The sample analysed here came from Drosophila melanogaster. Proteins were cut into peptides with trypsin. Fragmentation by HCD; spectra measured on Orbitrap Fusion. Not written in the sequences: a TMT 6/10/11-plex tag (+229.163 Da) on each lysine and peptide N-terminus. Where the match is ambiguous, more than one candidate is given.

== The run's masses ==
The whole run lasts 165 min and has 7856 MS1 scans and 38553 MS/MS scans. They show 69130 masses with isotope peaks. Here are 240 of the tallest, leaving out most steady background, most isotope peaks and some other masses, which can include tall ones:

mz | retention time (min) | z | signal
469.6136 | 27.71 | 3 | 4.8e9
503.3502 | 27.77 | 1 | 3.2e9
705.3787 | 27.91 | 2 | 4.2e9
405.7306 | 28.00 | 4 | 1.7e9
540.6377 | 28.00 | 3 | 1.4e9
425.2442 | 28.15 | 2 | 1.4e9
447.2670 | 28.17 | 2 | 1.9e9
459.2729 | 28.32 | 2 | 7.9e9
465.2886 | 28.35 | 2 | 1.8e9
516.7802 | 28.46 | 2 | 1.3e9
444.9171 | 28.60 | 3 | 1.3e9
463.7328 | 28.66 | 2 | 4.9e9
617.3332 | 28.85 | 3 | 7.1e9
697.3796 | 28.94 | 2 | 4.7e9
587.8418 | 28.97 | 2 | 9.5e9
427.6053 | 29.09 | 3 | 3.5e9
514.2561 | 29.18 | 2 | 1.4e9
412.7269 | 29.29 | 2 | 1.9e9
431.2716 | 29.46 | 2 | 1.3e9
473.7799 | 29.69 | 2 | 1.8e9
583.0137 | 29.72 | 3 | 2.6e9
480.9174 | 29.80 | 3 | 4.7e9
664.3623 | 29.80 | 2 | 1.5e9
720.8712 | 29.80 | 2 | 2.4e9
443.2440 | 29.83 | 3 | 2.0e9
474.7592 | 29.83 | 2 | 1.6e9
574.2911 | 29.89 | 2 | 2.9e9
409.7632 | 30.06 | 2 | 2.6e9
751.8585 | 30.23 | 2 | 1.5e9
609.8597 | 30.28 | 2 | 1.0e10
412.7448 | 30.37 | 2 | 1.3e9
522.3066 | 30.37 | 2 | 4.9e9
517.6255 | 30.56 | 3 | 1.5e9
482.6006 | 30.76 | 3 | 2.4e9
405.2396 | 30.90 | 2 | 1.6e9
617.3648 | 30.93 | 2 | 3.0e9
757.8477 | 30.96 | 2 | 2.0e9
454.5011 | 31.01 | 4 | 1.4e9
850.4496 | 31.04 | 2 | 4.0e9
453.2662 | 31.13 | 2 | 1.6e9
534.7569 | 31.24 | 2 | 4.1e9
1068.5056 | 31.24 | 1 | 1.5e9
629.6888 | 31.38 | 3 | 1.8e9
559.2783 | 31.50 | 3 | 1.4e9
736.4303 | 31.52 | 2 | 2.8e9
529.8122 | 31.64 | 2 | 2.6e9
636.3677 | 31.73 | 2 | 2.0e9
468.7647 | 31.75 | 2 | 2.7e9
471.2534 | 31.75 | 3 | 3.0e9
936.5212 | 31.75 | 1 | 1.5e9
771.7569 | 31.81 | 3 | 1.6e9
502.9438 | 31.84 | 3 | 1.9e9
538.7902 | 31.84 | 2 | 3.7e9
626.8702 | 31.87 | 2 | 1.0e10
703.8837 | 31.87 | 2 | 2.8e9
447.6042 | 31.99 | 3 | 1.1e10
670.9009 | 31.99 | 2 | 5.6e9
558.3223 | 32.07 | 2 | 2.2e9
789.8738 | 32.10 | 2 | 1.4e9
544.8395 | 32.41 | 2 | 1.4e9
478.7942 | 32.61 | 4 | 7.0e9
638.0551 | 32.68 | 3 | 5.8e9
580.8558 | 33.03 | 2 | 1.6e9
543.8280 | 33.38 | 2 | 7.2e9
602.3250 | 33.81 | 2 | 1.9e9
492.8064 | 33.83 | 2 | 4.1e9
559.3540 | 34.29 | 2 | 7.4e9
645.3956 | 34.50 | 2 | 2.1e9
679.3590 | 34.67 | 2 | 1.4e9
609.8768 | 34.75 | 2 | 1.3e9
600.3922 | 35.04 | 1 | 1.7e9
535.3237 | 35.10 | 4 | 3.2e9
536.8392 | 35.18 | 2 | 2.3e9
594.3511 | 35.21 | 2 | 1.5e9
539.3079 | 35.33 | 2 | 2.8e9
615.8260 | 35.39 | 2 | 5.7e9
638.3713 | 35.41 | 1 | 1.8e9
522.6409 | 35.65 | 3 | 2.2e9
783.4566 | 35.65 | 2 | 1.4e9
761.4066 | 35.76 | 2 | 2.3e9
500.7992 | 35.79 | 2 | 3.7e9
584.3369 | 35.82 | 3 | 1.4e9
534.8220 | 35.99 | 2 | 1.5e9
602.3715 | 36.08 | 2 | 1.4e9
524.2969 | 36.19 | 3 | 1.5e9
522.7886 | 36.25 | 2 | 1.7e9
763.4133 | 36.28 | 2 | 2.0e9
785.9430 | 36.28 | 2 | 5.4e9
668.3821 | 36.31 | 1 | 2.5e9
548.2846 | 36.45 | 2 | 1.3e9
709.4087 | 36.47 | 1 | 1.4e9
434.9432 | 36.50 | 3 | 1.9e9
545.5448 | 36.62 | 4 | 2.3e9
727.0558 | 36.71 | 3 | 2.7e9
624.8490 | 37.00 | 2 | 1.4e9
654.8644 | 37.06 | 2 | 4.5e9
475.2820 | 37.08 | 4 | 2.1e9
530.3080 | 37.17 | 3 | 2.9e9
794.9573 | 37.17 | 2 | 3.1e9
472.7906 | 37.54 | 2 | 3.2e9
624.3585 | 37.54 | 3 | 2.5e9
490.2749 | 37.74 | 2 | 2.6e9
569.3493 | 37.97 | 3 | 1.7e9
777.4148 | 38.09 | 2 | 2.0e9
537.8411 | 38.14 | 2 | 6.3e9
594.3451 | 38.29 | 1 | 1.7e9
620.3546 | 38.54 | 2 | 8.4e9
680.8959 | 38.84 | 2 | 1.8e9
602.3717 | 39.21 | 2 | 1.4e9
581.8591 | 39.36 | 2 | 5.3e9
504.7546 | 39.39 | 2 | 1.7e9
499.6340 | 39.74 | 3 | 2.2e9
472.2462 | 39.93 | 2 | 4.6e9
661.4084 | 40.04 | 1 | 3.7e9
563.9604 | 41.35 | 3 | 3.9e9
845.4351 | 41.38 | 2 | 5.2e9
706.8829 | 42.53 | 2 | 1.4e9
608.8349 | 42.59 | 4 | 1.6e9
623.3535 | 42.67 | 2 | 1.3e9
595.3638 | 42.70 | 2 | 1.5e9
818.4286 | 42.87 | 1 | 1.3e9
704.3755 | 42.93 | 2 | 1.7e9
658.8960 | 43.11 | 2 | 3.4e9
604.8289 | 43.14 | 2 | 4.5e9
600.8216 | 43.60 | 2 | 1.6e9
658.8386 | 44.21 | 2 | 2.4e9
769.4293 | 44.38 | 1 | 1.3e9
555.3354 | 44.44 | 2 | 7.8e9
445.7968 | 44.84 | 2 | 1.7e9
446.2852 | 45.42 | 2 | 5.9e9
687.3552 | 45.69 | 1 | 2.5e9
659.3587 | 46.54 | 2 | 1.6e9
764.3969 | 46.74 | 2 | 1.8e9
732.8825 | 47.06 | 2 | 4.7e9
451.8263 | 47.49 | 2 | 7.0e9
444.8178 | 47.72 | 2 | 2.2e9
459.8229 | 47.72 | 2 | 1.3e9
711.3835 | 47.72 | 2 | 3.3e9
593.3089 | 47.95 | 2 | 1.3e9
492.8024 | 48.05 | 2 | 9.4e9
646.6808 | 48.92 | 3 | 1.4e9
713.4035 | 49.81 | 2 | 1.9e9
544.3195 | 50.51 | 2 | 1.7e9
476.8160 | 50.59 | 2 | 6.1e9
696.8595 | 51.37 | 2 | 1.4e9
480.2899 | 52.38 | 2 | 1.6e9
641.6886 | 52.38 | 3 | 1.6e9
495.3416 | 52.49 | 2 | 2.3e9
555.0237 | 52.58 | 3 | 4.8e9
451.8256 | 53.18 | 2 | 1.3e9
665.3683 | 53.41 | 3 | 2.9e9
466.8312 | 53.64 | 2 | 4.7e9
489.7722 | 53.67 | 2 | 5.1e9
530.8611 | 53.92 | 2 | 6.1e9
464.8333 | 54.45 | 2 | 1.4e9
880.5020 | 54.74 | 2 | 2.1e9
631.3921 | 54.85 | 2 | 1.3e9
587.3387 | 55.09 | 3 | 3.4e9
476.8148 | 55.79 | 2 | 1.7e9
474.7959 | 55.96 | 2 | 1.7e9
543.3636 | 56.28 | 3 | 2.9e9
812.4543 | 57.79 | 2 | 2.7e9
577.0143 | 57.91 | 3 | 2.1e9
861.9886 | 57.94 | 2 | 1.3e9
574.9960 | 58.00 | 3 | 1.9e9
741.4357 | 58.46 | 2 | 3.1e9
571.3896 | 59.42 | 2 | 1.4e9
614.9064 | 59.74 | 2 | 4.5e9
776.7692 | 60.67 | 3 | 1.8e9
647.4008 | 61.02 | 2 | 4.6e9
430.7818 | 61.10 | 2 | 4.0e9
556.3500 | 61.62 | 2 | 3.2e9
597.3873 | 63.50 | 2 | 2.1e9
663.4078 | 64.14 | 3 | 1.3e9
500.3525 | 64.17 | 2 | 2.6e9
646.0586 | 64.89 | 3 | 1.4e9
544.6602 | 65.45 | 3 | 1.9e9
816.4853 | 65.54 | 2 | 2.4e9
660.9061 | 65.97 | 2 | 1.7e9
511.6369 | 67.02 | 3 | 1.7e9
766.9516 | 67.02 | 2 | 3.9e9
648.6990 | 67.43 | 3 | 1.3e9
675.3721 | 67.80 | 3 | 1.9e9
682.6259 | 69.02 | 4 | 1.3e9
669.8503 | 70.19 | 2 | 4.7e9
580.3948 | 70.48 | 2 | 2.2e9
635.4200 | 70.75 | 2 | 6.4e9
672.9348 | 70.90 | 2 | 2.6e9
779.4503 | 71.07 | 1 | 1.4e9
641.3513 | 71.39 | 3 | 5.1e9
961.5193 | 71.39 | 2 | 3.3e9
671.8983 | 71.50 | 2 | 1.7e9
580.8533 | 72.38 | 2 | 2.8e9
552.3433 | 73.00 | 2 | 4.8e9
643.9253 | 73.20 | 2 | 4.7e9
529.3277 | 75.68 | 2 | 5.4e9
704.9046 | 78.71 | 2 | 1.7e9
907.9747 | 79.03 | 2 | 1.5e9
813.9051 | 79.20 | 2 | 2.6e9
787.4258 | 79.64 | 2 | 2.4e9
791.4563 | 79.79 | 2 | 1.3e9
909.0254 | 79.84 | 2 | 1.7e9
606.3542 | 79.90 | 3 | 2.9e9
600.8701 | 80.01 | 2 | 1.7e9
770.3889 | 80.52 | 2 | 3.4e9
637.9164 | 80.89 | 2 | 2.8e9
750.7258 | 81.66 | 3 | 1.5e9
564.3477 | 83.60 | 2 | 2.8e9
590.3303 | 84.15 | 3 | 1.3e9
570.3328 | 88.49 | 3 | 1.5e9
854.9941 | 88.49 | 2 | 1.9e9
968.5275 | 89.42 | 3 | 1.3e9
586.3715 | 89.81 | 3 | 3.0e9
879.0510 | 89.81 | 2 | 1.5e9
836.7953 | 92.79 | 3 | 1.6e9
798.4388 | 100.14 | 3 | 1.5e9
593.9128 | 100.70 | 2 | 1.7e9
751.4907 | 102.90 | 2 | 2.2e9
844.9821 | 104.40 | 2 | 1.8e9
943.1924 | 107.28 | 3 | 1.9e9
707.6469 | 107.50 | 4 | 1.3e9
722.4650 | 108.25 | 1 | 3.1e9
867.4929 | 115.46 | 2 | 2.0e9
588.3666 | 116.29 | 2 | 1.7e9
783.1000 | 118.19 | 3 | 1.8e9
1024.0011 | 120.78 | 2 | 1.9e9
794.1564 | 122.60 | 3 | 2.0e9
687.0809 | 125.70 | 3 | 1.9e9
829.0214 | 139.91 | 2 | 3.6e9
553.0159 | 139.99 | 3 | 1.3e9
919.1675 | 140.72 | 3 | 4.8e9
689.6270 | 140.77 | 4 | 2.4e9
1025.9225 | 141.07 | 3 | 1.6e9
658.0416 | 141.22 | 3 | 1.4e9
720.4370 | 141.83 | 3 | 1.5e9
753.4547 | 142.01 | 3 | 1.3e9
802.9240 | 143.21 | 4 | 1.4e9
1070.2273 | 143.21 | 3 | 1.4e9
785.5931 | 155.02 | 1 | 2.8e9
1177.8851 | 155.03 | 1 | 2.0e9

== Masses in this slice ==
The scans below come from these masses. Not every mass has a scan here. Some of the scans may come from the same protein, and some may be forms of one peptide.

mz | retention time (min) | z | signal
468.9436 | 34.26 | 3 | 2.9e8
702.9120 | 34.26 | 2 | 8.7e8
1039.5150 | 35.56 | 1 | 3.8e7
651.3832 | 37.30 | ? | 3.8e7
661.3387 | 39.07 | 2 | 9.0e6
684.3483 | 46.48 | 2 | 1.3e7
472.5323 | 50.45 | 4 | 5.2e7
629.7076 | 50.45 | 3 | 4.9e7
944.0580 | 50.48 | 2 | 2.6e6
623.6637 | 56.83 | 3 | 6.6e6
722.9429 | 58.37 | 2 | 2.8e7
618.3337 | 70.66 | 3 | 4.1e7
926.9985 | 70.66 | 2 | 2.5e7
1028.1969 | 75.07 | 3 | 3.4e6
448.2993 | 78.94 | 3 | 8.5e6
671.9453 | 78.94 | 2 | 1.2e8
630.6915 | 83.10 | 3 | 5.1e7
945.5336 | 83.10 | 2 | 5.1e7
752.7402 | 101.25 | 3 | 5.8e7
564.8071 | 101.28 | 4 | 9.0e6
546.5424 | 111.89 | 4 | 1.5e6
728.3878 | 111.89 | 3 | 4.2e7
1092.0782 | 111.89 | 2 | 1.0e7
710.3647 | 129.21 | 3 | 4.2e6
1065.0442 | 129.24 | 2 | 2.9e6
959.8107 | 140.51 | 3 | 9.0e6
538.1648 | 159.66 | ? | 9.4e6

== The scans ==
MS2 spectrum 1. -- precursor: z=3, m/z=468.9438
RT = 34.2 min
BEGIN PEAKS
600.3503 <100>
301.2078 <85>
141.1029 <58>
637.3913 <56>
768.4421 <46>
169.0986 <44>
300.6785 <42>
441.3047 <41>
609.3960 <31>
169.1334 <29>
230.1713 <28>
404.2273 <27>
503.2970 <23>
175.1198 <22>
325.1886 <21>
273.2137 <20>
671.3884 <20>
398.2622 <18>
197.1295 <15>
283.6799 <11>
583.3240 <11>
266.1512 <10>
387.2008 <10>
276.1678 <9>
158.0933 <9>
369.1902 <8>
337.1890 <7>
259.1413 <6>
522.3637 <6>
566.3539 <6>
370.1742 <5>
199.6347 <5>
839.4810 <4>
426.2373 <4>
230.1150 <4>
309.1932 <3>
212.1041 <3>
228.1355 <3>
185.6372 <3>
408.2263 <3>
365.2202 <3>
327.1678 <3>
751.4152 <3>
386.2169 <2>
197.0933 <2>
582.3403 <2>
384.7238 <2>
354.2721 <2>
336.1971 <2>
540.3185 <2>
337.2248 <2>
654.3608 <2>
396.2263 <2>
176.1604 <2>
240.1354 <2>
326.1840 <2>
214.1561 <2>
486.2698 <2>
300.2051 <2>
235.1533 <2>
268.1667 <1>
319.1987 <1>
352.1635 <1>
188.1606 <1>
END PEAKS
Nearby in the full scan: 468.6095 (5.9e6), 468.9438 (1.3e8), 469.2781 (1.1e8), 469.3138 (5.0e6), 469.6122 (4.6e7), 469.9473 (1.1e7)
Putative peptide: APAPAPAPVQTR
How sure: secure, 99%
What each peak is:
600.35 y5
301.21 b1
141.10 int(PA-CO)
637.39 b5
768.44 y7
169.10 int(PA)
300.68 y5^2
441.30 a3
609.40 a5
169.13 int(PV-CO)
230.17 cleaved tag
404.23 y3
503.30 y4
175.12 y1
325.19 int(PVQ)
273.21 a1
671.39 y6
398.26 b2
197.13 int(PV)
583.32 y5-NH3
266.15 int(PAP)
387.20 y3-NH3
276.17 y2
158.09 y1-NH3
337.19 int(PAPA)
259.14 y2-NH3
566.35 b4
839.48 y8
426.24 int(PVQT)
230.12 int(QT)
212.10 int(QT-H2O)
228.14 int(VQ)
365.22 int(PAPV)
751.42 y7-NH3
386.22 y3-H2O
582.34 y5-H2O
384.72 y7^2
336.20 y6^2
654.36 y6-NH3
396.23 int(APVQ)
240.14 int(APA)
486.27 y4-NH3
268.17 int(APV)

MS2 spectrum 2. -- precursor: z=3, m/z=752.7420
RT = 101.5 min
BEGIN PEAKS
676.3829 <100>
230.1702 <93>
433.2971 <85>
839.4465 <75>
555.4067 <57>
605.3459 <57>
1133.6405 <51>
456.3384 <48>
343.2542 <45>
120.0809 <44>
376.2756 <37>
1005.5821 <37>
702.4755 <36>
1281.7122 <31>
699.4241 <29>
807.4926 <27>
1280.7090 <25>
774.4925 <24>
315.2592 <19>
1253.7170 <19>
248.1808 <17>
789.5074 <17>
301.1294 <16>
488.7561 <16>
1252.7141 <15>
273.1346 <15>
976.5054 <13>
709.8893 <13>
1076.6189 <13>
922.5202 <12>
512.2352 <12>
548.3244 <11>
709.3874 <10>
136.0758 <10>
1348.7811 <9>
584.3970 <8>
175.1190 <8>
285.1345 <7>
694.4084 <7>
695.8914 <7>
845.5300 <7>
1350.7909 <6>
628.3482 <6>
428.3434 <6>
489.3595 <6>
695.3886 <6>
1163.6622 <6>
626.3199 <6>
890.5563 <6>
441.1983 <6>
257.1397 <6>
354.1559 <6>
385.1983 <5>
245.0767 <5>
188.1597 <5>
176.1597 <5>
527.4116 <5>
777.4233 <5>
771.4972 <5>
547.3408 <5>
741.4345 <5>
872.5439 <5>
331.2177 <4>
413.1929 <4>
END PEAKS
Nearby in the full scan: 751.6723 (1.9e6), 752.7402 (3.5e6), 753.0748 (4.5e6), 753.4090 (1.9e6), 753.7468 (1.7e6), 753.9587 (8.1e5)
Putative peptide: LLVFSTDAGFHYAGDGK
How sure: secure, 99%
What each peak is:
676.38 y5
230.17 cleaved tag
433.30 y2
839.45 y6
555.41 b3
605.35 y4
1133.64 b9
456.34 b2
343.25 b1
120.08 imm F
376.28 y1
1005.58 b7
702.48 b4
1281.71 b10 iso1
1280.71 b10
315.26 a1
1253.72 a10 iso1
789.51 b5
301.13 int(HY)
488.76 y7^2
1252.71 a10
273.13 int(HY-CO)
976.51 y7
709.89 b11^2 iso1
1076.62 b8
548.32 y3
709.39 b11^2
136.08 imm Y
285.13 int(FH)
428.34 a2
626.32 y10^2
890.56 b6
257.14 int(FH-CO)
527.41 a3
771.50 b5-H2O
872.54 b6-H2O
413.19 int(AGFH)
Probable co-eluting peptide: LLQDLFNGK [z=2] - y3 547.34, b3 584.40, y4 694.41, b4 699.42, y5 807.49, y6 922.52, y8 1163.66

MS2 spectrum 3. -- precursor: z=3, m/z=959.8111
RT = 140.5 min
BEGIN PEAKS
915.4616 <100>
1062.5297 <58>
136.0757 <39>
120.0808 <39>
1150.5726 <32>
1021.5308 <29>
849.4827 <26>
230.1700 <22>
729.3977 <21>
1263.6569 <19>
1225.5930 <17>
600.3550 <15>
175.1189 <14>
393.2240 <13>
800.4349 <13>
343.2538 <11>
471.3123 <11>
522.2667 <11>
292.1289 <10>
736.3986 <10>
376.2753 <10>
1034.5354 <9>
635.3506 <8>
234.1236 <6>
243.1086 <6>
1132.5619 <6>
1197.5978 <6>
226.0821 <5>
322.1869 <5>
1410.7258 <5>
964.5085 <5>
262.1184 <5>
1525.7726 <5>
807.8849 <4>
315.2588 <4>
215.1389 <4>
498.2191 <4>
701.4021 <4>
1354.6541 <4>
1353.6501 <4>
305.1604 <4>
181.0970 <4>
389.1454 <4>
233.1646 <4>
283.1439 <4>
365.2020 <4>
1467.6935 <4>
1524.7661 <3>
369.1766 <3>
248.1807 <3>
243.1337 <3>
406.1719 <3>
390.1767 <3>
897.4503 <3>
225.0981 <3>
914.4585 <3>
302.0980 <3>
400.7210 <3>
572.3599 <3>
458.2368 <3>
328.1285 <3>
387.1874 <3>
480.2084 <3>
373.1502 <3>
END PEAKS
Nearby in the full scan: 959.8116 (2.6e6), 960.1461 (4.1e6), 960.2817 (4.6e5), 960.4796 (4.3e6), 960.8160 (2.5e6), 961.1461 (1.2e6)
Putative peptide: LQEEADFYQNFIEGDLTIEAFR
How sure: secure, 99%
What each peak is:
915.46 b6
1062.53 b7
136.08 imm Y
120.08 imm F
1150.57 y10
1021.53 y9
849.48 y7
230.17 cleaved tag
729.40 b4
1263.66 y11
1225.59 b8
600.36 b3
175.12 y1
393.22 y3
800.43 b5
343.25 b1
471.31 b2
522.27 y4
292.13 int(YQ)
736.40 y6
1034.54 a7
635.35 y5
234.12 int(NF-CO)
243.11 int(QN)
1132.56 y10-H2O
1197.60 a8
322.19 y2
1410.73 y12
964.51 y8
262.12 int(NF)
1525.77 y13 iso1
315.26 a1
215.14 int(LT)
701.40 a4
1354.65 b9 iso1
1353.65 b9
305.16 y2-NH3
1467.69 b10
1524.77 y13
243.13 int(IE)
406.17 int(YQN)
390.18 int(QNF)
897.45 b6-H2O
302.10 int(EGD)
572.36 a3
387.19 int(GDLT)

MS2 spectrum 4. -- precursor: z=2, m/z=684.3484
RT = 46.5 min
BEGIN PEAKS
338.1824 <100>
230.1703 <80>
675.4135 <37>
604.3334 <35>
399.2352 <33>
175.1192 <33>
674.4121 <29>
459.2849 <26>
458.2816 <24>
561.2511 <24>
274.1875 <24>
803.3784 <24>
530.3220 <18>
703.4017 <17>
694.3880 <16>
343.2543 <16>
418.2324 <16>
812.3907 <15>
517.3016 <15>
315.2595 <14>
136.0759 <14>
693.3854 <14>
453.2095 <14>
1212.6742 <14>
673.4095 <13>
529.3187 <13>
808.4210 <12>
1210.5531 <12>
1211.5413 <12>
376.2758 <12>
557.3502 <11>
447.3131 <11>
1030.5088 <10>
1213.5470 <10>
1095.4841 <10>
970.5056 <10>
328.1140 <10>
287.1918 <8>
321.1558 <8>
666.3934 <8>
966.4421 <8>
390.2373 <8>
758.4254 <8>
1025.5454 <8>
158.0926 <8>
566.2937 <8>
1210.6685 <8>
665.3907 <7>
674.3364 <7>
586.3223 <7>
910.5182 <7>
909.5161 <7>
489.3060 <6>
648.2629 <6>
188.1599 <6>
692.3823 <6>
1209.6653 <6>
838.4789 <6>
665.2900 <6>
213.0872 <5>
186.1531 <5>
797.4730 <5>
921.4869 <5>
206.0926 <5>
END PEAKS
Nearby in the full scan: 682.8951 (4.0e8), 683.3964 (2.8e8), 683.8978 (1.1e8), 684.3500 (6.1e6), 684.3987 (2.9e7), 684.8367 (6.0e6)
Putative peptide: GMVSVPDDYR
How sure: secure, 99%
What each peak is:
338.18 y2
230.17 cleaved tag
604.33 b4
175.12 y1
703.40 b5
418.23 b2
517.30 b3
136.08 imm Y
453.21 y3
1030.51 b8
328.11 int(PDD)
287.19 b1
321.16 y2-NH3
390.24 a2
158.09 y1-NH3
586.32 b4-H2O
489.31 a3
648.26 y5-NH3
665.29 y5

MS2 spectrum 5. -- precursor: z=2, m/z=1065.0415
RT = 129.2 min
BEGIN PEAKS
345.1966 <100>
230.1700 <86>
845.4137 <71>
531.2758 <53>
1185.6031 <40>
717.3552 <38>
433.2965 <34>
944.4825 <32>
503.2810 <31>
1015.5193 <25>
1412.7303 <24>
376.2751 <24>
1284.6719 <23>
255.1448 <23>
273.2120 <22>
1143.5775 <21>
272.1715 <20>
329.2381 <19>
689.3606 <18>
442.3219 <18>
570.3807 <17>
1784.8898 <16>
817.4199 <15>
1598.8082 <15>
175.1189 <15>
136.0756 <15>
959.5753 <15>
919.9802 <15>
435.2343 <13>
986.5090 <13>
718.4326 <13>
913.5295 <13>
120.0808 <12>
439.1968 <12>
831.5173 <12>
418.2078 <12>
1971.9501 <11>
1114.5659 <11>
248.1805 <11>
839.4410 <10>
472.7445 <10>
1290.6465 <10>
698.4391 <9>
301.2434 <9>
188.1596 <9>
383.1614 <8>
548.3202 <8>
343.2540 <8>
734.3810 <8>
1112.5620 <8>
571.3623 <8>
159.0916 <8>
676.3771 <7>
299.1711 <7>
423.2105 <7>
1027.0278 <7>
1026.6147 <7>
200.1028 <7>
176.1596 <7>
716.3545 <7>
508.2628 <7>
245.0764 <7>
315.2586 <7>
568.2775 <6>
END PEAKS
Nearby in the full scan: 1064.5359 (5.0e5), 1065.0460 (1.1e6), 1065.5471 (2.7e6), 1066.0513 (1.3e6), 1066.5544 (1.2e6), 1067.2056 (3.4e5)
Putative peptide: DWWQVAQFYQIYPR
How sure: secure, 99%
What each peak is:
345.20 b1
230.17 cleaved tag
845.41 b4
531.28 b2
1185.60 y9
717.36 b3
944.48 b5
503.28 a2
1015.52 b6
1412.73 y11
1284.67 y10
255.14 y2-NH3
1143.58 b7
272.17 y2
689.36 a3
1784.89 y13
817.42 a4
1598.81 y12
175.12 y1
136.08 imm Y
435.23 y3
986.51 y7
120.08 imm F
439.20 int(QFY)
418.21 y3-NH3
1114.57 y8
839.44 y6
1290.65 b8
548.32 y4
159.09 imm W
676.38 y5
299.17 int(QVA)
200.10 int(AQ)
568.28 int(YQIY)

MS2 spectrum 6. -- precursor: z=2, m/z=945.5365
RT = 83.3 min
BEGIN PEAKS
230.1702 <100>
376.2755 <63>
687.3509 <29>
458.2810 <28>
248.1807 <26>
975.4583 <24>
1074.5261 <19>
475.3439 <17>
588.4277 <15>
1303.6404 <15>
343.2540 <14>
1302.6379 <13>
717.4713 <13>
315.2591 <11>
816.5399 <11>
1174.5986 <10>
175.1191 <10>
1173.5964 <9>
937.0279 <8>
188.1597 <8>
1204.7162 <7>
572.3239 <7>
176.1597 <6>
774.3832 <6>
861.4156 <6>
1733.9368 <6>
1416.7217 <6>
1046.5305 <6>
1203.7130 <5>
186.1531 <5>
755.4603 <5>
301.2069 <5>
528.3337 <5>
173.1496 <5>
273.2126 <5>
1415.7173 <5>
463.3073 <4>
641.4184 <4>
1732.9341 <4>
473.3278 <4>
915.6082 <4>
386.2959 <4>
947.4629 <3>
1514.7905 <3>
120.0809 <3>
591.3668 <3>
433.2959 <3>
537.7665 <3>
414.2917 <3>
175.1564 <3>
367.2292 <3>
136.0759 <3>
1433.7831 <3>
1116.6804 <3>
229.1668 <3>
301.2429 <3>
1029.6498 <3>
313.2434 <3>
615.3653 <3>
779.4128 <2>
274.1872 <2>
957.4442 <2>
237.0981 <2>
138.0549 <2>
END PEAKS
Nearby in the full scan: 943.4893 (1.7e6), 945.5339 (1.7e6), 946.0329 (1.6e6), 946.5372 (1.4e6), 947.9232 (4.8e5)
Putative peptide: LDNDSSNVVELVK
How sure: secure, 99%
What each peak is:
230.17 cleaved tag
376.28 y1
687.35 b4
458.28 b2
975.46 b7
1074.53 b8
475.34 y2
588.43 y3
1303.64 b10 iso1
343.25 b1
1302.64 b10
717.47 y4
315.26 a1
816.54 y5
1174.60 b9 iso1
1173.60 b9
937.03 prec-NH3^2
1204.72 y9 iso1
572.32 b3
774.38 b5
861.42 b6
1416.72 b11 iso1
1046.53 a8
1203.71 y9
1415.72 b11
915.61 y6
947.46 a7
1514.79 b12
1116.68 y8
1029.65 y7
957.44 b7-H2O

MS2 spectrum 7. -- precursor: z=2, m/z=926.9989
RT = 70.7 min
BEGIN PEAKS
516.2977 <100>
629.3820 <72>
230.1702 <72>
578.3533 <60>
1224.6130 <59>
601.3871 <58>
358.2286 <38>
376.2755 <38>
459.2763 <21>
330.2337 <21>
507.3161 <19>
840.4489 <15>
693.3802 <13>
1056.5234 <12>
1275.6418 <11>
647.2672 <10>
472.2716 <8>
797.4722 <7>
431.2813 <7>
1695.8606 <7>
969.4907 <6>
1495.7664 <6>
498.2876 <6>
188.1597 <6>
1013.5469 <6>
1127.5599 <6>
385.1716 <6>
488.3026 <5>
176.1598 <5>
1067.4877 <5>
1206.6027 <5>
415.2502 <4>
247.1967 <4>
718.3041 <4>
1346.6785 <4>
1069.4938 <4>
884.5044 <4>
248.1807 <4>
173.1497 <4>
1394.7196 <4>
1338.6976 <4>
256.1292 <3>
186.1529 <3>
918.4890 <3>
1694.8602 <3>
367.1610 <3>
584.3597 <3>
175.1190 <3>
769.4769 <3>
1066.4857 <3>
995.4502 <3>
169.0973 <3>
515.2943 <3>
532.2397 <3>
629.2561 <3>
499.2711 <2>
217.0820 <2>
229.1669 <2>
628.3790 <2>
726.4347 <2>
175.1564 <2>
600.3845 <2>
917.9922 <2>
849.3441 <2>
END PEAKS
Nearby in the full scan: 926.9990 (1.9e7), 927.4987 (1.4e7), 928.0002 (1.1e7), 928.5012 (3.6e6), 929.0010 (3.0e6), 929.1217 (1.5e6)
Putative peptide: QTGIPASEFDAMK
How sure: secure, 99%
What each peak is:
516.30 b3
629.38 b4
230.17 cleaved tag
578.35 y3
1224.61 y9
601.39 a4
358.23 b1
376.28 y1
459.28 b2
330.23 a1
507.32 y2
840.45 y5
693.38 y4
1056.52 y7
1275.64 b10
647.27 int(PASEFD)
797.47 b6
431.28 a2
969.49 y6
1495.77 y12
498.29 b3-H2O
1013.55 b8
1127.56 y8
385.17 int(PASE)
488.30 a3
1206.60 y9-H2O
1346.68 b11
884.50 b7
1394.72 y11
256.13 int(PAS)
918.49 prec-NH3^2
769.48 a6
169.10 int(PA)
532.24 int(PASEF)
499.27 b3-NH3
217.08 int(SE)
726.43 b5
917.99 prec-H2O^2

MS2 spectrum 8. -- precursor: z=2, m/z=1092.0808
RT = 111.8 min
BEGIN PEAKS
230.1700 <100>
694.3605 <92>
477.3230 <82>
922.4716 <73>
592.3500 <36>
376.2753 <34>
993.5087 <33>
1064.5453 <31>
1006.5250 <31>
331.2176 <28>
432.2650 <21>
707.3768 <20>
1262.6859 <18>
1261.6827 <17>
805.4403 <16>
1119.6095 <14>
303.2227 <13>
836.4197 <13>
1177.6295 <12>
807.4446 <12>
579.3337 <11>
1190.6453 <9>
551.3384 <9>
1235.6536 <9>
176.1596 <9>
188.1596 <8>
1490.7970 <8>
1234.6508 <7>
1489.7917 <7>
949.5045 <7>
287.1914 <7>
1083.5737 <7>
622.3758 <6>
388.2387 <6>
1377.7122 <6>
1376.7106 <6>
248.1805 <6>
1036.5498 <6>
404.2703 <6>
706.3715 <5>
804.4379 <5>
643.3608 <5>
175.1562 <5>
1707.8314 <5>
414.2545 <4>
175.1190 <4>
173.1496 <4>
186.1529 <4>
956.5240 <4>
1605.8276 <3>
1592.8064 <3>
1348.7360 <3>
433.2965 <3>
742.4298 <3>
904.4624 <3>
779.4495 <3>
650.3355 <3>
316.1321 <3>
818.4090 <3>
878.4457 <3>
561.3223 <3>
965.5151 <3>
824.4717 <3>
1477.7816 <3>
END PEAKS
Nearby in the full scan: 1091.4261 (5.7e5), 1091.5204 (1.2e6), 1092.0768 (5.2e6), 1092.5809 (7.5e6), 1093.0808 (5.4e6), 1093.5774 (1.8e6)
Putative peptide: TTFDLDAALGLEDDTK
How sure: secure, 99%
What each peak is:
230.17 cleaved tag
694.36 b4
477.32 y2
922.47 b6
592.35 y3
376.28 y1
993.51 b7
1064.55 b8
1006.53 y7
331.22 b1
432.27 b2
707.38 y4
1262.69 y10 iso1
1261.68 y10
1119.61 y8
303.22 a1
836.42 y5
1177.63 b9
807.44 b5
579.33 b3
1190.65 y9
551.34 a3
1235.65 b10 iso1
1490.80 y12 iso1
1234.65 b10
1489.79 y12
949.50 y6
1083.57 prec-NH3^2
1377.71 y11 iso1
1376.71 y11
1036.55 a8
404.27 a2
414.25 b2-H2O
904.46 b6-H2O
779.45 a5
818.41 y5-H2O
561.32 b3-H2O
965.52 a7

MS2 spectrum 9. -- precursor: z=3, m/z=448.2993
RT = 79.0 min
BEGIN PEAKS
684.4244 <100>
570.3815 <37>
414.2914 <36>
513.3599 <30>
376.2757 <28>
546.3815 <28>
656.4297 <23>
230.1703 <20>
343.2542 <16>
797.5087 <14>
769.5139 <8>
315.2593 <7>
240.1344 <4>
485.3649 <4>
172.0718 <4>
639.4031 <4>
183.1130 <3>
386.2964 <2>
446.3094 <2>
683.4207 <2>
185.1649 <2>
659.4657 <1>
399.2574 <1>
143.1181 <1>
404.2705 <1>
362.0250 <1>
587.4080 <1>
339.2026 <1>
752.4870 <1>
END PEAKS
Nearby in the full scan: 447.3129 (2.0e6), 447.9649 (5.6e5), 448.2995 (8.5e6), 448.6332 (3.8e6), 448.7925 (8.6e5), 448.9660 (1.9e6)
Putative peptide: LNNLILGK
How sure: probable, 90%
What each peak is:
684.42 b4
376.28 y1
546.38 y3
656.43 a4
230.17 cleaved tag
343.25 b1
797.51 b5
769.51 a5
315.26 a1
659.47 y4

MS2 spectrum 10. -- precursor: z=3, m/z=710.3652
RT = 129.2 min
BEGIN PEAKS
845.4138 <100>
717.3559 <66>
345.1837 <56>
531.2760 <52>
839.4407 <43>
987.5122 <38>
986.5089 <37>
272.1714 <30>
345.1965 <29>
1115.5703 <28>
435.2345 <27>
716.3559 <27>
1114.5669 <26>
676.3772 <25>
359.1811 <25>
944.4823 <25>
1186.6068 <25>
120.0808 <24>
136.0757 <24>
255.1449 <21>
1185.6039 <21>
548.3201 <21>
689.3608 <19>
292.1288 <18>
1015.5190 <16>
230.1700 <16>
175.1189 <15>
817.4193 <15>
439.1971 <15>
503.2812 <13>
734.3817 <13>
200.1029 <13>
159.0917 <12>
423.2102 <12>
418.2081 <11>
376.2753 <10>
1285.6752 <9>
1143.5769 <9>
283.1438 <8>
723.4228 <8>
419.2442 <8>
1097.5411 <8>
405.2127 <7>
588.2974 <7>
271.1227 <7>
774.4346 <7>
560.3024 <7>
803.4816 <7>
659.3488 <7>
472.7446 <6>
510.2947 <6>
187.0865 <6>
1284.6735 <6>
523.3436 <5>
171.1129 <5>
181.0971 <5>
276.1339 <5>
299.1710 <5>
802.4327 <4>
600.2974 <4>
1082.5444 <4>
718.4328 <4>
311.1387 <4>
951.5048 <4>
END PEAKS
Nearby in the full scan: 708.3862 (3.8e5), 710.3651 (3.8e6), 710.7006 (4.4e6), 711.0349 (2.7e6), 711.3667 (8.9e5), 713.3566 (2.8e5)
Same neutral mass as scan 5, at another charge and at about the same time. Shared peaks include that scan's y3, y4, y5, y6, y7, y8, y9 and y10.
Putative peptide: DWWQVAQFYQIYPR
How sure: secure, 99%
What each peak is:
845.41 b4
717.36 b3
531.28 b2
839.44 y6
987.51 y7 iso1
986.51 y7
272.17 y2
345.20 b1
1115.57 y8 iso1
435.23 y3
1114.57 y8
676.38 y5
944.48 b5
1186.61 y9 iso1
120.08 imm F
136.08 imm Y
255.14 y2-NH3
1185.60 y9
548.32 y4
689.36 a3
292.13 int(YQ)
1015.52 b6
230.17 cleaved tag
175.12 y1
817.42 a4
439.20 int(QFY)
503.28 a2
200.10 int(AQ)
159.09 imm W
418.21 y3-NH3
1285.68 y10 iso1
1143.58 b7
283.14 int(FY-CO)
1097.54 y8-NH3
405.21 int(YQI)
659.35 y5-NH3
1284.67 y10
171.11 int(VA)
276.13 int(QF)
299.17 int(QVA)
311.14 int(FY)

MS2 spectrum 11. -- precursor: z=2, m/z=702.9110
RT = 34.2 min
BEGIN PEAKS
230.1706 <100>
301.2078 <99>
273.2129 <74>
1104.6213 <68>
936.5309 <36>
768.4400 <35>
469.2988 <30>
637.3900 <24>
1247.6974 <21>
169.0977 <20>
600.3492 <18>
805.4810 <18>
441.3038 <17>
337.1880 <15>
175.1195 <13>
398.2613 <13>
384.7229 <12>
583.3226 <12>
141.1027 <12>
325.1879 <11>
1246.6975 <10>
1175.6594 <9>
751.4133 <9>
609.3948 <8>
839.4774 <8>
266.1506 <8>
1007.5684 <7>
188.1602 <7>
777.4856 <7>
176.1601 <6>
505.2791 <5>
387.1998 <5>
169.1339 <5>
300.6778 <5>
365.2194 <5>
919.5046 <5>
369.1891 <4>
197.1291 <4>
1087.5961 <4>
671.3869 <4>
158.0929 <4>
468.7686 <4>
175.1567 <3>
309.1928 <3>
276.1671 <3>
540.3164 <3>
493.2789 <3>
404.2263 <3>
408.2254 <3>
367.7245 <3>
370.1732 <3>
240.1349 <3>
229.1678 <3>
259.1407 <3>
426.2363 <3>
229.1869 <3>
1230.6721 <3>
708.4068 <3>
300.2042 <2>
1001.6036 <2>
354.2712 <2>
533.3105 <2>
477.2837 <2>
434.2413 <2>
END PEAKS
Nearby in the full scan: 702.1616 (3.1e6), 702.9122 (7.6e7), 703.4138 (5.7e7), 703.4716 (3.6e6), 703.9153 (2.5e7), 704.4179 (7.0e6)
Same neutral mass as scan 1, at another charge and at about the same time. Recurring here: that scan's y1, y2, y3, y5, y6, y7, y7^2 and y8.
Putative peptide: APAPAPAPVQTR
How sure: secure, 99%
What each peak is:
230.17 cleaved tag
301.21 b1
273.21 a1
1104.62 y11
936.53 y9
768.44 y7
469.30 b3
637.39 b5
169.10 int(PA)
600.35 y5
805.48 b7
441.30 a3
337.19 int(PAPA)
175.12 y1
398.26 b2
384.72 y7^2
583.32 y5-NH3
141.10 int(PA-CO)
325.19 int(PVQ)
751.41 y7-NH3
609.39 a5
839.48 y8
266.15 int(PAP)
1007.57 y10
777.49 a7
505.28 int(PAPAPA)
387.20 y3-NH3
169.13 int(PV-CO)
365.22 int(PAPV)
919.50 y9-NH3
197.13 int(PV)
1087.60 y11-NH3
671.39 y6
158.09 y1-NH3
468.77 y9^2
276.17 y2
493.28 int(PAPVQ)
404.23 y3
240.13 int(APA)
259.14 y2-NH3
426.24 int(PVQT)
1001.60 b9
533.31 int(PAPAPV)
434.24 int(PAPAP)

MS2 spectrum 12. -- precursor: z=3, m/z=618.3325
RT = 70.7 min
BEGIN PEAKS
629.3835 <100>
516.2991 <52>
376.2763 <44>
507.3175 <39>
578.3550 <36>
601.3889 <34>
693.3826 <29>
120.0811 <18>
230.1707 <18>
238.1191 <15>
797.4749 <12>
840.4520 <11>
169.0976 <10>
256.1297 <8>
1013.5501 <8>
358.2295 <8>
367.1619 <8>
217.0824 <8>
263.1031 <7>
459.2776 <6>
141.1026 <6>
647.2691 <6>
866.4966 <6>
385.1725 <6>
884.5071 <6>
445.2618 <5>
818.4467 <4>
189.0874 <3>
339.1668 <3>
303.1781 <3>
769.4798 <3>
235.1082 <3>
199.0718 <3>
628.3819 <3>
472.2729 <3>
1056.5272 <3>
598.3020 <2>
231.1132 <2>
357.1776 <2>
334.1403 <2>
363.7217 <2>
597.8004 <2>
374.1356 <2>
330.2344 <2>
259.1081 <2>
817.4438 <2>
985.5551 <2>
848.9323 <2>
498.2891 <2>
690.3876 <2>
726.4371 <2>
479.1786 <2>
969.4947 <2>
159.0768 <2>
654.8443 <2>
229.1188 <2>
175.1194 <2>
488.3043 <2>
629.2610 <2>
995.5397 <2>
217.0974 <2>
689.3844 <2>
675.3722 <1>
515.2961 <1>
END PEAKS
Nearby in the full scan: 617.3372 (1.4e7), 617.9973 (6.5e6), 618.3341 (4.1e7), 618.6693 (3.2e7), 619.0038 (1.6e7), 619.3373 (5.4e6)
Same neutral mass as scan 7, in a different charge state and at about the same time. The peaks in common include scan 7's b8, y1, y2, y3, y4, y5, y6 and y7.
Putative peptide: QTGIPASEFDAMK
How sure: secure, 99%
What each peak is:
629.38 b4
516.30 b3
376.28 y1
507.32 y2
578.36 y3
601.39 a4
693.38 y4
120.08 imm F
230.17 cleaved tag
238.12 int(PAS-H2O)
797.47 b6
840.45 y5
169.10 int(PA)
256.13 int(PAS)
1013.55 b8
358.23 b1
217.08 int(SE)
263.10 int(FD)
459.28 b2
141.10 int(PA-CO)
647.27 int(PASEFD)
866.50 b7-H2O
385.17 int(PASE)
884.51 b7
189.09 int(SE-CO)
769.48 a6
235.11 int(FD-CO)
199.07 int(SE-H2O)
1056.53 y7
334.14 int(FDA)
330.23 a1
985.56 a8
498.29 b3-H2O
726.44 b5
479.18 int(SEFD)
969.49 y6
159.08 int(TG)
488.30 a3
995.54 b8-H2O
675.37 y4-H2O

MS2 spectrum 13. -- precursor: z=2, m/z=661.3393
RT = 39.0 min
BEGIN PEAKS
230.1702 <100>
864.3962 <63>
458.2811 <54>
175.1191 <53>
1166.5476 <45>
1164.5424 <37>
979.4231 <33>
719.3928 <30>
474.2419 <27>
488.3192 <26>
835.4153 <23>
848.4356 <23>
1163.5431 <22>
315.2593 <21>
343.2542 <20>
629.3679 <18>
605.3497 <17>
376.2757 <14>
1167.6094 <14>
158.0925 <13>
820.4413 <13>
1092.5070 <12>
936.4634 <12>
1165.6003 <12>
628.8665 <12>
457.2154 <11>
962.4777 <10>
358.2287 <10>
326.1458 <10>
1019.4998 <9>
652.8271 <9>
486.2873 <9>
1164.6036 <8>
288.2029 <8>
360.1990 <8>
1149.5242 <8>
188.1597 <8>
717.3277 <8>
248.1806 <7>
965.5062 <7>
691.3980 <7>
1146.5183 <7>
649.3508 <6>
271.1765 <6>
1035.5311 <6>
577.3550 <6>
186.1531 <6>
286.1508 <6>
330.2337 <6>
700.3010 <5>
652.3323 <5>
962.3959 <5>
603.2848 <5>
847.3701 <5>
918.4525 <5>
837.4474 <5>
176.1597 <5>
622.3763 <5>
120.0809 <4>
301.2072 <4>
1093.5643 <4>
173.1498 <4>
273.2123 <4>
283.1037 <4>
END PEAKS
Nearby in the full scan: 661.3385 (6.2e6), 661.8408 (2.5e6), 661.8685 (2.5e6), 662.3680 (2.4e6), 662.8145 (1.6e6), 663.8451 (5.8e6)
Putative peptide: IDFNENGQR
How sure: secure, 99%
What each peak is:
230.17 cleaved tag
864.40 y7
458.28 b2
175.12 y1
979.42 y8
719.39 b4
474.24 y4
848.44 b5
315.26 a1
343.25 b1
605.35 b3
158.09 y1-NH3
820.44 a5
457.22 y4-NH3
962.48 b6
1019.50 b7
652.83 prec-NH3^2
360.20 y3
717.33 y6
691.40 a4
577.36 a3
286.15 y2-NH3
700.30 y6-NH3
652.33 prec-H2O^2
962.40 y8-NH3
603.28 y5
847.37 y7-NH3
120.08 imm F

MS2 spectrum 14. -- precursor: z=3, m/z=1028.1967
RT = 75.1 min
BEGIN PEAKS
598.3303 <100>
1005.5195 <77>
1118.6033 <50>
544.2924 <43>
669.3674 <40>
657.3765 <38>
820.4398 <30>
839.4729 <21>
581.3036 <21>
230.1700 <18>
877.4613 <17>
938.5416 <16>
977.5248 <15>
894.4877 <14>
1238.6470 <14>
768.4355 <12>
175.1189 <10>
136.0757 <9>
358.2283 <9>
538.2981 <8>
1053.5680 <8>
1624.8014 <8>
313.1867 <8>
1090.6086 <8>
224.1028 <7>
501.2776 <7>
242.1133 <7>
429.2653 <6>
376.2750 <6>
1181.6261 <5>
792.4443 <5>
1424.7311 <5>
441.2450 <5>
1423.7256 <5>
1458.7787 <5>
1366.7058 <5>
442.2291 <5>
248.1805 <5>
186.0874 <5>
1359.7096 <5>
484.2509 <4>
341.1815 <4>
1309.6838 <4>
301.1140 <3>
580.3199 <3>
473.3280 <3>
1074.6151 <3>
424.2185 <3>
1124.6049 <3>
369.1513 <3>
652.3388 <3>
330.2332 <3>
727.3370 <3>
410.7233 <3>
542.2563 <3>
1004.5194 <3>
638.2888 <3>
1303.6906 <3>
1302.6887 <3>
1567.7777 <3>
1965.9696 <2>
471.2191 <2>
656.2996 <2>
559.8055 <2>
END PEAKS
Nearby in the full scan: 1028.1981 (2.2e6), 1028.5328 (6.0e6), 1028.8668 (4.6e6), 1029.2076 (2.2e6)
Putative peptide: QADLYGQLPSGVGGSGGAGGADVAVAPPTQR
How sure: secure, 99%
What each peak is:
598.33 y5
1005.52 b7
1118.60 b8
544.29 b3
669.37 y6
657.38 b4
820.44 b5
839.47 y8
581.30 y5-NH3
230.17 cleaved tag
877.46 b6
938.54 y9
977.52 a7
1238.65 y13
768.44 y7
175.12 y1
136.08 imm Y
358.23 b1
1053.57 y10
1624.80 y19
1090.61 a8
224.10 int(PSG-H2O)
501.28 y4
242.11 int(PSG)
429.27 b2
1181.63 y12
792.44 a5
1424.73 y16 iso1
1423.73 y16
1458.78 b12
1366.71 y15
186.09 int(GQ)
1359.71 b11
484.25 y4-NH3
341.18 int(PSGV)
1309.68 y14
301.11 int(GGAD)
580.32 y5-H2O
424.22 int(PPTQ)
1124.60 y11
652.34 y6-NH3
330.23 a1
1303.69 b10 iso1
1302.69 b10
1567.78 y18

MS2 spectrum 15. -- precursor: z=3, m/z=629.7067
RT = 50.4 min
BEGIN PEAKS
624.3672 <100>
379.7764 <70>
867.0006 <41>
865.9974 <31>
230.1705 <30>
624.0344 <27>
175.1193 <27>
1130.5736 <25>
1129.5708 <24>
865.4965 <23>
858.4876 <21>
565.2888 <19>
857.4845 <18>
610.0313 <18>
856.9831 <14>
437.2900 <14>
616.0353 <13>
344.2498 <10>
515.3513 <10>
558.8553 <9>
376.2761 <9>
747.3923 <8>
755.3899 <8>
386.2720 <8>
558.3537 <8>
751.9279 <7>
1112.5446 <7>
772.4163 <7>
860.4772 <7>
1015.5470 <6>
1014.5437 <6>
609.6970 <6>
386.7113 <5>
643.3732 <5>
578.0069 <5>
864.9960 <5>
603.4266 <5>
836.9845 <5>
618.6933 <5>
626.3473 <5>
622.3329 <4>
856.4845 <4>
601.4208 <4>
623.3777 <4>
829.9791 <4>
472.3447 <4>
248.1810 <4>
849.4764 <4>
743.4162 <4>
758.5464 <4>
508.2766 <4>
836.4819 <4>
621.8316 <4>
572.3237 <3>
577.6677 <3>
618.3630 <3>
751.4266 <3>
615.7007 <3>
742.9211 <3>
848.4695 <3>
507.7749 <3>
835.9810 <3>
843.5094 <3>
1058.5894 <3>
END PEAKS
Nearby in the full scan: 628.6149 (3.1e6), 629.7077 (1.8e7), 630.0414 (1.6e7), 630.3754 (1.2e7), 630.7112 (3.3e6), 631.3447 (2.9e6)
Putative peptide: RQEELEDLIKR
How sure: secure, 99%
What each peak is:
379.78 y4^2
230.17 cleaved tag
624.03 prec-NH3^3
175.12 y1
1130.57 b7 iso1
1129.57 b7
565.29 b7^2
437.29 y5^2
515.35 y2-NH3
558.86 y7^2 iso1
755.39 b4-NH3
386.27 b1
558.35 y7^2
1112.54 b7-NH3
772.42 b4
1015.55 b6 iso1
1014.54 b6
386.71 b4^2
643.37 b3
626.35 b3-NH3
622.33 b8^2 iso1
758.55 y4
508.28 b6^2 iso1
621.83 b8^2
751.43 y10^2
507.77 b6^2

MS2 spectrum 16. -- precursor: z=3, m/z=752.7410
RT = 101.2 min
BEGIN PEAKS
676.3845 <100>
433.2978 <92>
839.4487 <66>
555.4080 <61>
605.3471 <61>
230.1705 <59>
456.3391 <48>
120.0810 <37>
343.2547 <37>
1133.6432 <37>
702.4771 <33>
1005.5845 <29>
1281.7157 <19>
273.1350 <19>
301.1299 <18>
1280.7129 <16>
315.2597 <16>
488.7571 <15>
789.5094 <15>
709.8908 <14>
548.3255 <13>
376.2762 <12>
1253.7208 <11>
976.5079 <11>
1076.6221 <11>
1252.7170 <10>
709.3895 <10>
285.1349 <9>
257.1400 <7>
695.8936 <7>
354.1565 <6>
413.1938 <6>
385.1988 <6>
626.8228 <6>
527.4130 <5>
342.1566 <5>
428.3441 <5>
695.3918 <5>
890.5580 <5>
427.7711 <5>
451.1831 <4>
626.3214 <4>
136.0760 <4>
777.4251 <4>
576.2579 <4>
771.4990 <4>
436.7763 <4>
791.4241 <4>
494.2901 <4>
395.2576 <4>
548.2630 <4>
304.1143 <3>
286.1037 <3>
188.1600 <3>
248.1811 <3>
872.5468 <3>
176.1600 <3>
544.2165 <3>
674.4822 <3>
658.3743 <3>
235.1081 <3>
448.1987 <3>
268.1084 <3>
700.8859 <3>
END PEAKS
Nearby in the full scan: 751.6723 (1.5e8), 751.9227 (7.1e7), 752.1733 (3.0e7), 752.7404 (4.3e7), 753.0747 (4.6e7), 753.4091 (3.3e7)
The same precursor as scan 2 and at about the same time. The peaks in common include that scan's y2, y3, y4, y5, y6, y7, y7^2 and y10^2.
Putative peptide: LLVFSTDAGFHYAGDGK
How sure: secure, 99%
What each peak is:
676.38 y5
433.30 y2
839.45 y6
555.41 b3
605.35 y4
230.17 cleaved tag
456.34 b2
120.08 imm F
343.25 b1
1133.64 b9
702.48 b4
1005.58 b7
1281.72 b10 iso1
273.14 int(HY-CO)
301.13 int(HY)
1280.71 b10
315.26 a1
488.76 y7^2
789.51 b5
709.89 b11^2 iso1
548.33 y3
376.28 y1
1253.72 a10 iso1
976.51 y7
1076.62 b8
1252.72 a10
709.39 b11^2
285.13 int(FH)
257.14 int(FH-CO)
413.19 int(AGFH)
626.82 y10^2 iso1
527.41 a3
342.16 int(GFH)
428.34 a2
890.56 b6
451.18 int(FSTD)
626.32 y10^2
136.08 imm Y
771.50 b5-H2O
304.11 int(STD)
286.10 int(STD-H2O)
872.55 b6-H2O
674.48 a4
658.37 y5-H2O
235.11 int(FS)
448.20 int(FHY)

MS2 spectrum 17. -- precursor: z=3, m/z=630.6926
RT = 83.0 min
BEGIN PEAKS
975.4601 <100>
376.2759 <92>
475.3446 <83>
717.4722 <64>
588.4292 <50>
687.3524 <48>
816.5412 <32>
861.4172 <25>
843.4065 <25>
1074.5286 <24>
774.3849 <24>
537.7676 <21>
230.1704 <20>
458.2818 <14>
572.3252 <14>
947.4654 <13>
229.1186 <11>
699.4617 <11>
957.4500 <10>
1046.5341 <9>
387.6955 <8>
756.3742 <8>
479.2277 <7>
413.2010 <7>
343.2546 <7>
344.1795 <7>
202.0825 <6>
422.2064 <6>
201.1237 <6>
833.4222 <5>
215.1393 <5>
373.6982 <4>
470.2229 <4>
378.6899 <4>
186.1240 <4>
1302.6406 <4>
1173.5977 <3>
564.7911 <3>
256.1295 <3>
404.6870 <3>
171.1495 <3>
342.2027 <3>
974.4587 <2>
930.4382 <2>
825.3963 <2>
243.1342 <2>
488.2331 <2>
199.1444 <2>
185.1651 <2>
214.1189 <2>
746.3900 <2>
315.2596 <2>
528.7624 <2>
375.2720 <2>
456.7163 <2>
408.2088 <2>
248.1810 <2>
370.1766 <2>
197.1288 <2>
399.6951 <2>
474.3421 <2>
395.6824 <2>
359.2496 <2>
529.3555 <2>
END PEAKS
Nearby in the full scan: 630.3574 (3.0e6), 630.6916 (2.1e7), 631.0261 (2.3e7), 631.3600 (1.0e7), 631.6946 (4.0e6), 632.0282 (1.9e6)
Same neutral mass as scan 6, in a different charge state and at about the same time. The peaks in common include scan 6's b8, b9, b10, y1, y2, y3, y4 and y5.
Putative peptide: LDNDSSNVVELVK
How sure: secure, 99%
What each peak is:
975.46 b7
376.28 y1
475.34 y2
717.47 y4
588.43 y3
687.35 b4
816.54 y5
861.42 b6
843.41 b6-H2O
1074.53 b8
774.38 b5
230.17 cleaved tag
458.28 b2
572.33 b3
947.47 a7
229.12 int(VE)
699.46 y4-H2O
957.45 b7-H2O
1046.53 a8
756.37 b5-H2O
343.25 b1
202.08 int(SN)
201.12 int(VE-CO)
833.42 a6
215.14 int(EL-CO)
186.12 int(NV-CO)
1302.64 b10
1173.60 b9
171.15 int(VV-CO)
342.20 int(VEL)
243.13 int(EL)
199.14 int(VV)
214.12 int(NV)
746.39 a5
315.26 a1
359.25 y1-NH3

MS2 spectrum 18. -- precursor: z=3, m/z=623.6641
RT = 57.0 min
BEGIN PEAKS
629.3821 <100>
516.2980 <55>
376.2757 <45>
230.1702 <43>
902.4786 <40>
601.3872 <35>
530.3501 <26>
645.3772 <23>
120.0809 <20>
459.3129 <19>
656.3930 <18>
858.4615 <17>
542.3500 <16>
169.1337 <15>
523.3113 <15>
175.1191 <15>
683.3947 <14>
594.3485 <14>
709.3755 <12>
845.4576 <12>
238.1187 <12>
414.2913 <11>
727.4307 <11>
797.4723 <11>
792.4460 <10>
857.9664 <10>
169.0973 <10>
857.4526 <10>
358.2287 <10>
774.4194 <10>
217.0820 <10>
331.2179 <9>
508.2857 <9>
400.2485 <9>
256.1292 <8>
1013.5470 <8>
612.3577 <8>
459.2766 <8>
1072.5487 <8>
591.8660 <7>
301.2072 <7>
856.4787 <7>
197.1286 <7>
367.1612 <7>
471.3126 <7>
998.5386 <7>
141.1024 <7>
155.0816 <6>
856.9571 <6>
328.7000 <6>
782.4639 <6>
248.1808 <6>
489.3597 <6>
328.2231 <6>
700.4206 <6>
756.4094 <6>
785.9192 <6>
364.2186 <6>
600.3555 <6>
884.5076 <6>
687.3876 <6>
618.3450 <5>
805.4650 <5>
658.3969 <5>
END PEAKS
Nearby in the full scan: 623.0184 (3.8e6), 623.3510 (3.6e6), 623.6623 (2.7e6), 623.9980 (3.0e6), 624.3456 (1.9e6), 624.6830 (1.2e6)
Against scan 7, the neutral mass is about 15.99 Da heavier. The peaks in common include that scan's b1, b2, b3, b4, b6, b7, b8 and y1. Shifted by that mass: that scan's y2 to 523.31, y3 to 594.35, y4 to 709.38.
Putative peptide: QTGIPASEFDAM(ox)K
How sure: secure, 99%
What each peak is:
629.38 b4
516.30 b3
376.28 y1
230.17 cleaved tag
601.39 a4
530.35 y3-CH4SO
645.38 y4-CH4SO
120.08 imm F
459.31 y2-CH4SO
523.31 y2
594.35 y3
709.38 y4
238.12 int(PAS-H2O)
797.47 b6
792.45 y5-CH4SO
358.23 b1
256.13 int(PAS)
1013.55 b8
612.36 b4-NH3
459.28 b2
884.51 b7
Probable co-eluting peptide: ALQNAESEVAALNRR [z=3] - y1 175.12, y2 331.22, b2 414.29, b3 542.35, b4 656.39, y6 700.42, b5 727.43, b6 856.48, b8 1072.55

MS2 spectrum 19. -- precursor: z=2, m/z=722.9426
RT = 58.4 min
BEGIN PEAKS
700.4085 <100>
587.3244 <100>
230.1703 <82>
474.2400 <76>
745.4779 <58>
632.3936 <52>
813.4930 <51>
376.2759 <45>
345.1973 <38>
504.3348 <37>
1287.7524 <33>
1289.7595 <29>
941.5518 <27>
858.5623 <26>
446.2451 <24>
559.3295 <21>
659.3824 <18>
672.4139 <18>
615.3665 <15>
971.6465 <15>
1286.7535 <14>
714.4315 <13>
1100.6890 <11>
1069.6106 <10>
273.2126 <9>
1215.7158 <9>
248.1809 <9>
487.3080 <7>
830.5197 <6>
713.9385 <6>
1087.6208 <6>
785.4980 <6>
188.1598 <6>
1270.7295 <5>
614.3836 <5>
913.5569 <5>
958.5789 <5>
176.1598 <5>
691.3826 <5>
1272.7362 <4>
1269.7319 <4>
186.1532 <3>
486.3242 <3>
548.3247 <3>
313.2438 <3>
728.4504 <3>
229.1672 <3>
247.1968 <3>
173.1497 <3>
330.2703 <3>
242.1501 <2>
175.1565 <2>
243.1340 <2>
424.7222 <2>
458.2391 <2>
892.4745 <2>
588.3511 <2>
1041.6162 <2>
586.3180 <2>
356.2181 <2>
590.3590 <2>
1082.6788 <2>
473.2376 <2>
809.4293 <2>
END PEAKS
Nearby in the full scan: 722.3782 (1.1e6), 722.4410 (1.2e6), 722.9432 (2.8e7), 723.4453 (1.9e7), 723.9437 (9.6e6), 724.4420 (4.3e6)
Putative peptide: DELIIQQK
How sure: secure, 99%
What each peak is:
700.41 b4
587.32 b3
230.17 cleaved tag
474.24 b2
745.48 y4
632.39 y3
813.49 b5
376.28 y1
345.20 b1
504.33 y2
941.55 b6
858.56 y5
446.25 a2
559.33 a3
672.41 a4
615.37 y3-NH3
971.65 y6
714.43 prec-NH3^2
1100.69 y7
1069.61 b7
487.31 y2-NH3
713.94 prec-H2O^2
785.50 a5
614.38 y3-H2O
913.56 a6
486.32 y6^2
728.45 y4-NH3
242.15 int(IQ)
243.13 int(EL)
1041.62 a7
356.22 int(ELI)
1082.68 y7-H2O

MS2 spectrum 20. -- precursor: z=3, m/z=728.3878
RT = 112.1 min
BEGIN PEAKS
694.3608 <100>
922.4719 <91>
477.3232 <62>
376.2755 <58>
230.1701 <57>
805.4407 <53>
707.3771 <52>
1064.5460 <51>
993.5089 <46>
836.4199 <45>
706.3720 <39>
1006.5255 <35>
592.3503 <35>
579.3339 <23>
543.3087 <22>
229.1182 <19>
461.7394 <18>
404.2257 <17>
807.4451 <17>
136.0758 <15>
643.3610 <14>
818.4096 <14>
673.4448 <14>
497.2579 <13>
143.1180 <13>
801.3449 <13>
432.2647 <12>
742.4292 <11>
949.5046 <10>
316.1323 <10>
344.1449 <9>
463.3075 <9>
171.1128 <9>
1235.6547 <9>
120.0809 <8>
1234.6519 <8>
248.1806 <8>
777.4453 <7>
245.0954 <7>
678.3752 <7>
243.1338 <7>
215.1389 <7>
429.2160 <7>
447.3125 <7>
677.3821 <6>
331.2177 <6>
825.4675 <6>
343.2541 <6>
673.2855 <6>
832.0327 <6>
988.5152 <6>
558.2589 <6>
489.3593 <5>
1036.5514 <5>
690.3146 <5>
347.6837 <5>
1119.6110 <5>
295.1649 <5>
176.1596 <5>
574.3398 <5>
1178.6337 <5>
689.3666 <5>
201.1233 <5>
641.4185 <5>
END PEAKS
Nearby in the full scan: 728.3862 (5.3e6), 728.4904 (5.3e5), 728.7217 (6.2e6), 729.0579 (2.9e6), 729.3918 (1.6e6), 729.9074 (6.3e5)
Same neutral mass as scan 8, in a different charge state and at about the same time. Recurring here: scan 8's y1, y2, y3, y4, y5, y6, y7 and y8.
Putative peptide: TTFDLDAALGLEDDTK
How sure: secure, 99%
What each peak is:
694.36 b4
922.47 b6
477.32 y2
376.28 y1
230.17 cleaved tag
707.38 y4
1064.55 b8
993.51 b7
836.42 y5
1006.53 y7
592.35 y3
579.33 b3
229.12 int(DL)
807.45 b5
818.41 y5-H2O
143.12 int(LG-CO)
432.26 b2
949.50 y6
344.14 int(DLD)
171.11 int(LG)
1235.65 b10 iso1
120.08 imm F
1234.65 b10
243.13 int(LE)
215.14 int(LE-CO)
331.22 b1
988.52 y7-H2O
1036.55 a8
1119.61 y8
574.34 y3-H2O
689.37 y4-H2O
201.12 int(DL-CO)

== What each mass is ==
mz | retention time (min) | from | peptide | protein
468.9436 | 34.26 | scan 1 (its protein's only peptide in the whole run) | APAPAPAPVQTR | Chchd2 (rests on one peptide)
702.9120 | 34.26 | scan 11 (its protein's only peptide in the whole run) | APAPAPAPVQTR | Chchd2 (rests on one peptide)
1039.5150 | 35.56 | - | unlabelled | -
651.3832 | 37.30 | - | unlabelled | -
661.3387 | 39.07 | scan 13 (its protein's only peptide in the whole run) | IDFNENGQR | clumsy (rests on one peptide)
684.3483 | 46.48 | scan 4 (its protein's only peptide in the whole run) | GMVSVPDDYR | Inx3 (rests on one peptide)
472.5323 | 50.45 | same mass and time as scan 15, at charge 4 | RQEELEDLIKR | Prm
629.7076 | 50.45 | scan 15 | RQEELEDLIKR | Prm
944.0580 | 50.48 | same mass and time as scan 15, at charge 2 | RQEELEDLIKR | Prm
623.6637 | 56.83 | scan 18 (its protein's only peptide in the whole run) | QTGIPASEFDAM(ox)K | LD43819p (Q9V9Q4) (rests on one peptide)
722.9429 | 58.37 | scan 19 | DELIIQQK | CG4968
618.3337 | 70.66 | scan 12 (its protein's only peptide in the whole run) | QTGIPASEFDAMK | LD43819p (Q9V9Q4) (rests on one peptide)
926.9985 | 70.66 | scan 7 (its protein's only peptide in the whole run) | QTGIPASEFDAMK | LD43819p (Q9V9Q4) (rests on one peptide)
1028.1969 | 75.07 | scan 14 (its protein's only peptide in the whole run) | QADLYGQLPSGVGGSGGAGGADVAVAPPTQR | Uncharacterized protein, isoform A (A8DYY0) (rests on one peptide)
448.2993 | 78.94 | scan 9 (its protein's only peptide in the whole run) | LNNLILGK | sti (rests on one peptide)
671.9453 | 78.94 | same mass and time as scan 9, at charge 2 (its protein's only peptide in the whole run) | LNNLILGK | sti (rests on one peptide)
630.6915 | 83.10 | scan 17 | LDNDSSNVVELVK | mys
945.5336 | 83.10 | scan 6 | LDNDSSNVVELVK | mys
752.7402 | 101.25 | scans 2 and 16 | LLVFSTDAGFHYAGDGK | mys
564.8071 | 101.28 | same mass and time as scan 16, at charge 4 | LLVFSTDAGFHYAGDGK | mys
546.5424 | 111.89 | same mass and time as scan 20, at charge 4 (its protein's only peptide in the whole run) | TTFDLDAALGLEDDTK | eIF2beta (rests on one peptide)
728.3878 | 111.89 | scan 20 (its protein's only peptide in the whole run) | TTFDLDAALGLEDDTK | eIF2beta (rests on one peptide)
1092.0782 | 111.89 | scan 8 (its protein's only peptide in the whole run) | TTFDLDAALGLEDDTK | eIF2beta (rests on one peptide)
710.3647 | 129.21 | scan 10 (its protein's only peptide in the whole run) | DWWQVAQFYQIYPR | Mal-A6 (rests on one peptide)
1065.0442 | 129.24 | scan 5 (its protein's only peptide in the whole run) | DWWQVAQFYQIYPR | Mal-A6 (rests on one peptide)
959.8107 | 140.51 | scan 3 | LQEEADFYQNFIEGDLTIEAFR | CG4968
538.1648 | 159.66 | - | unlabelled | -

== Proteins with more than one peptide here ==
- Scans 2, 6, 16 and 17: 2 peptides of Integrin beta-PS (mys, P11584). These scans cover residues 313-329 and 401-413 of its 846 residues.
- Scans 3 and 19: 2 peptides of Ubiquitin thioesterase otubain-like (CG4968, Q9VL00). These scans cover residues 12-19 and 173-194 of its 262 residues.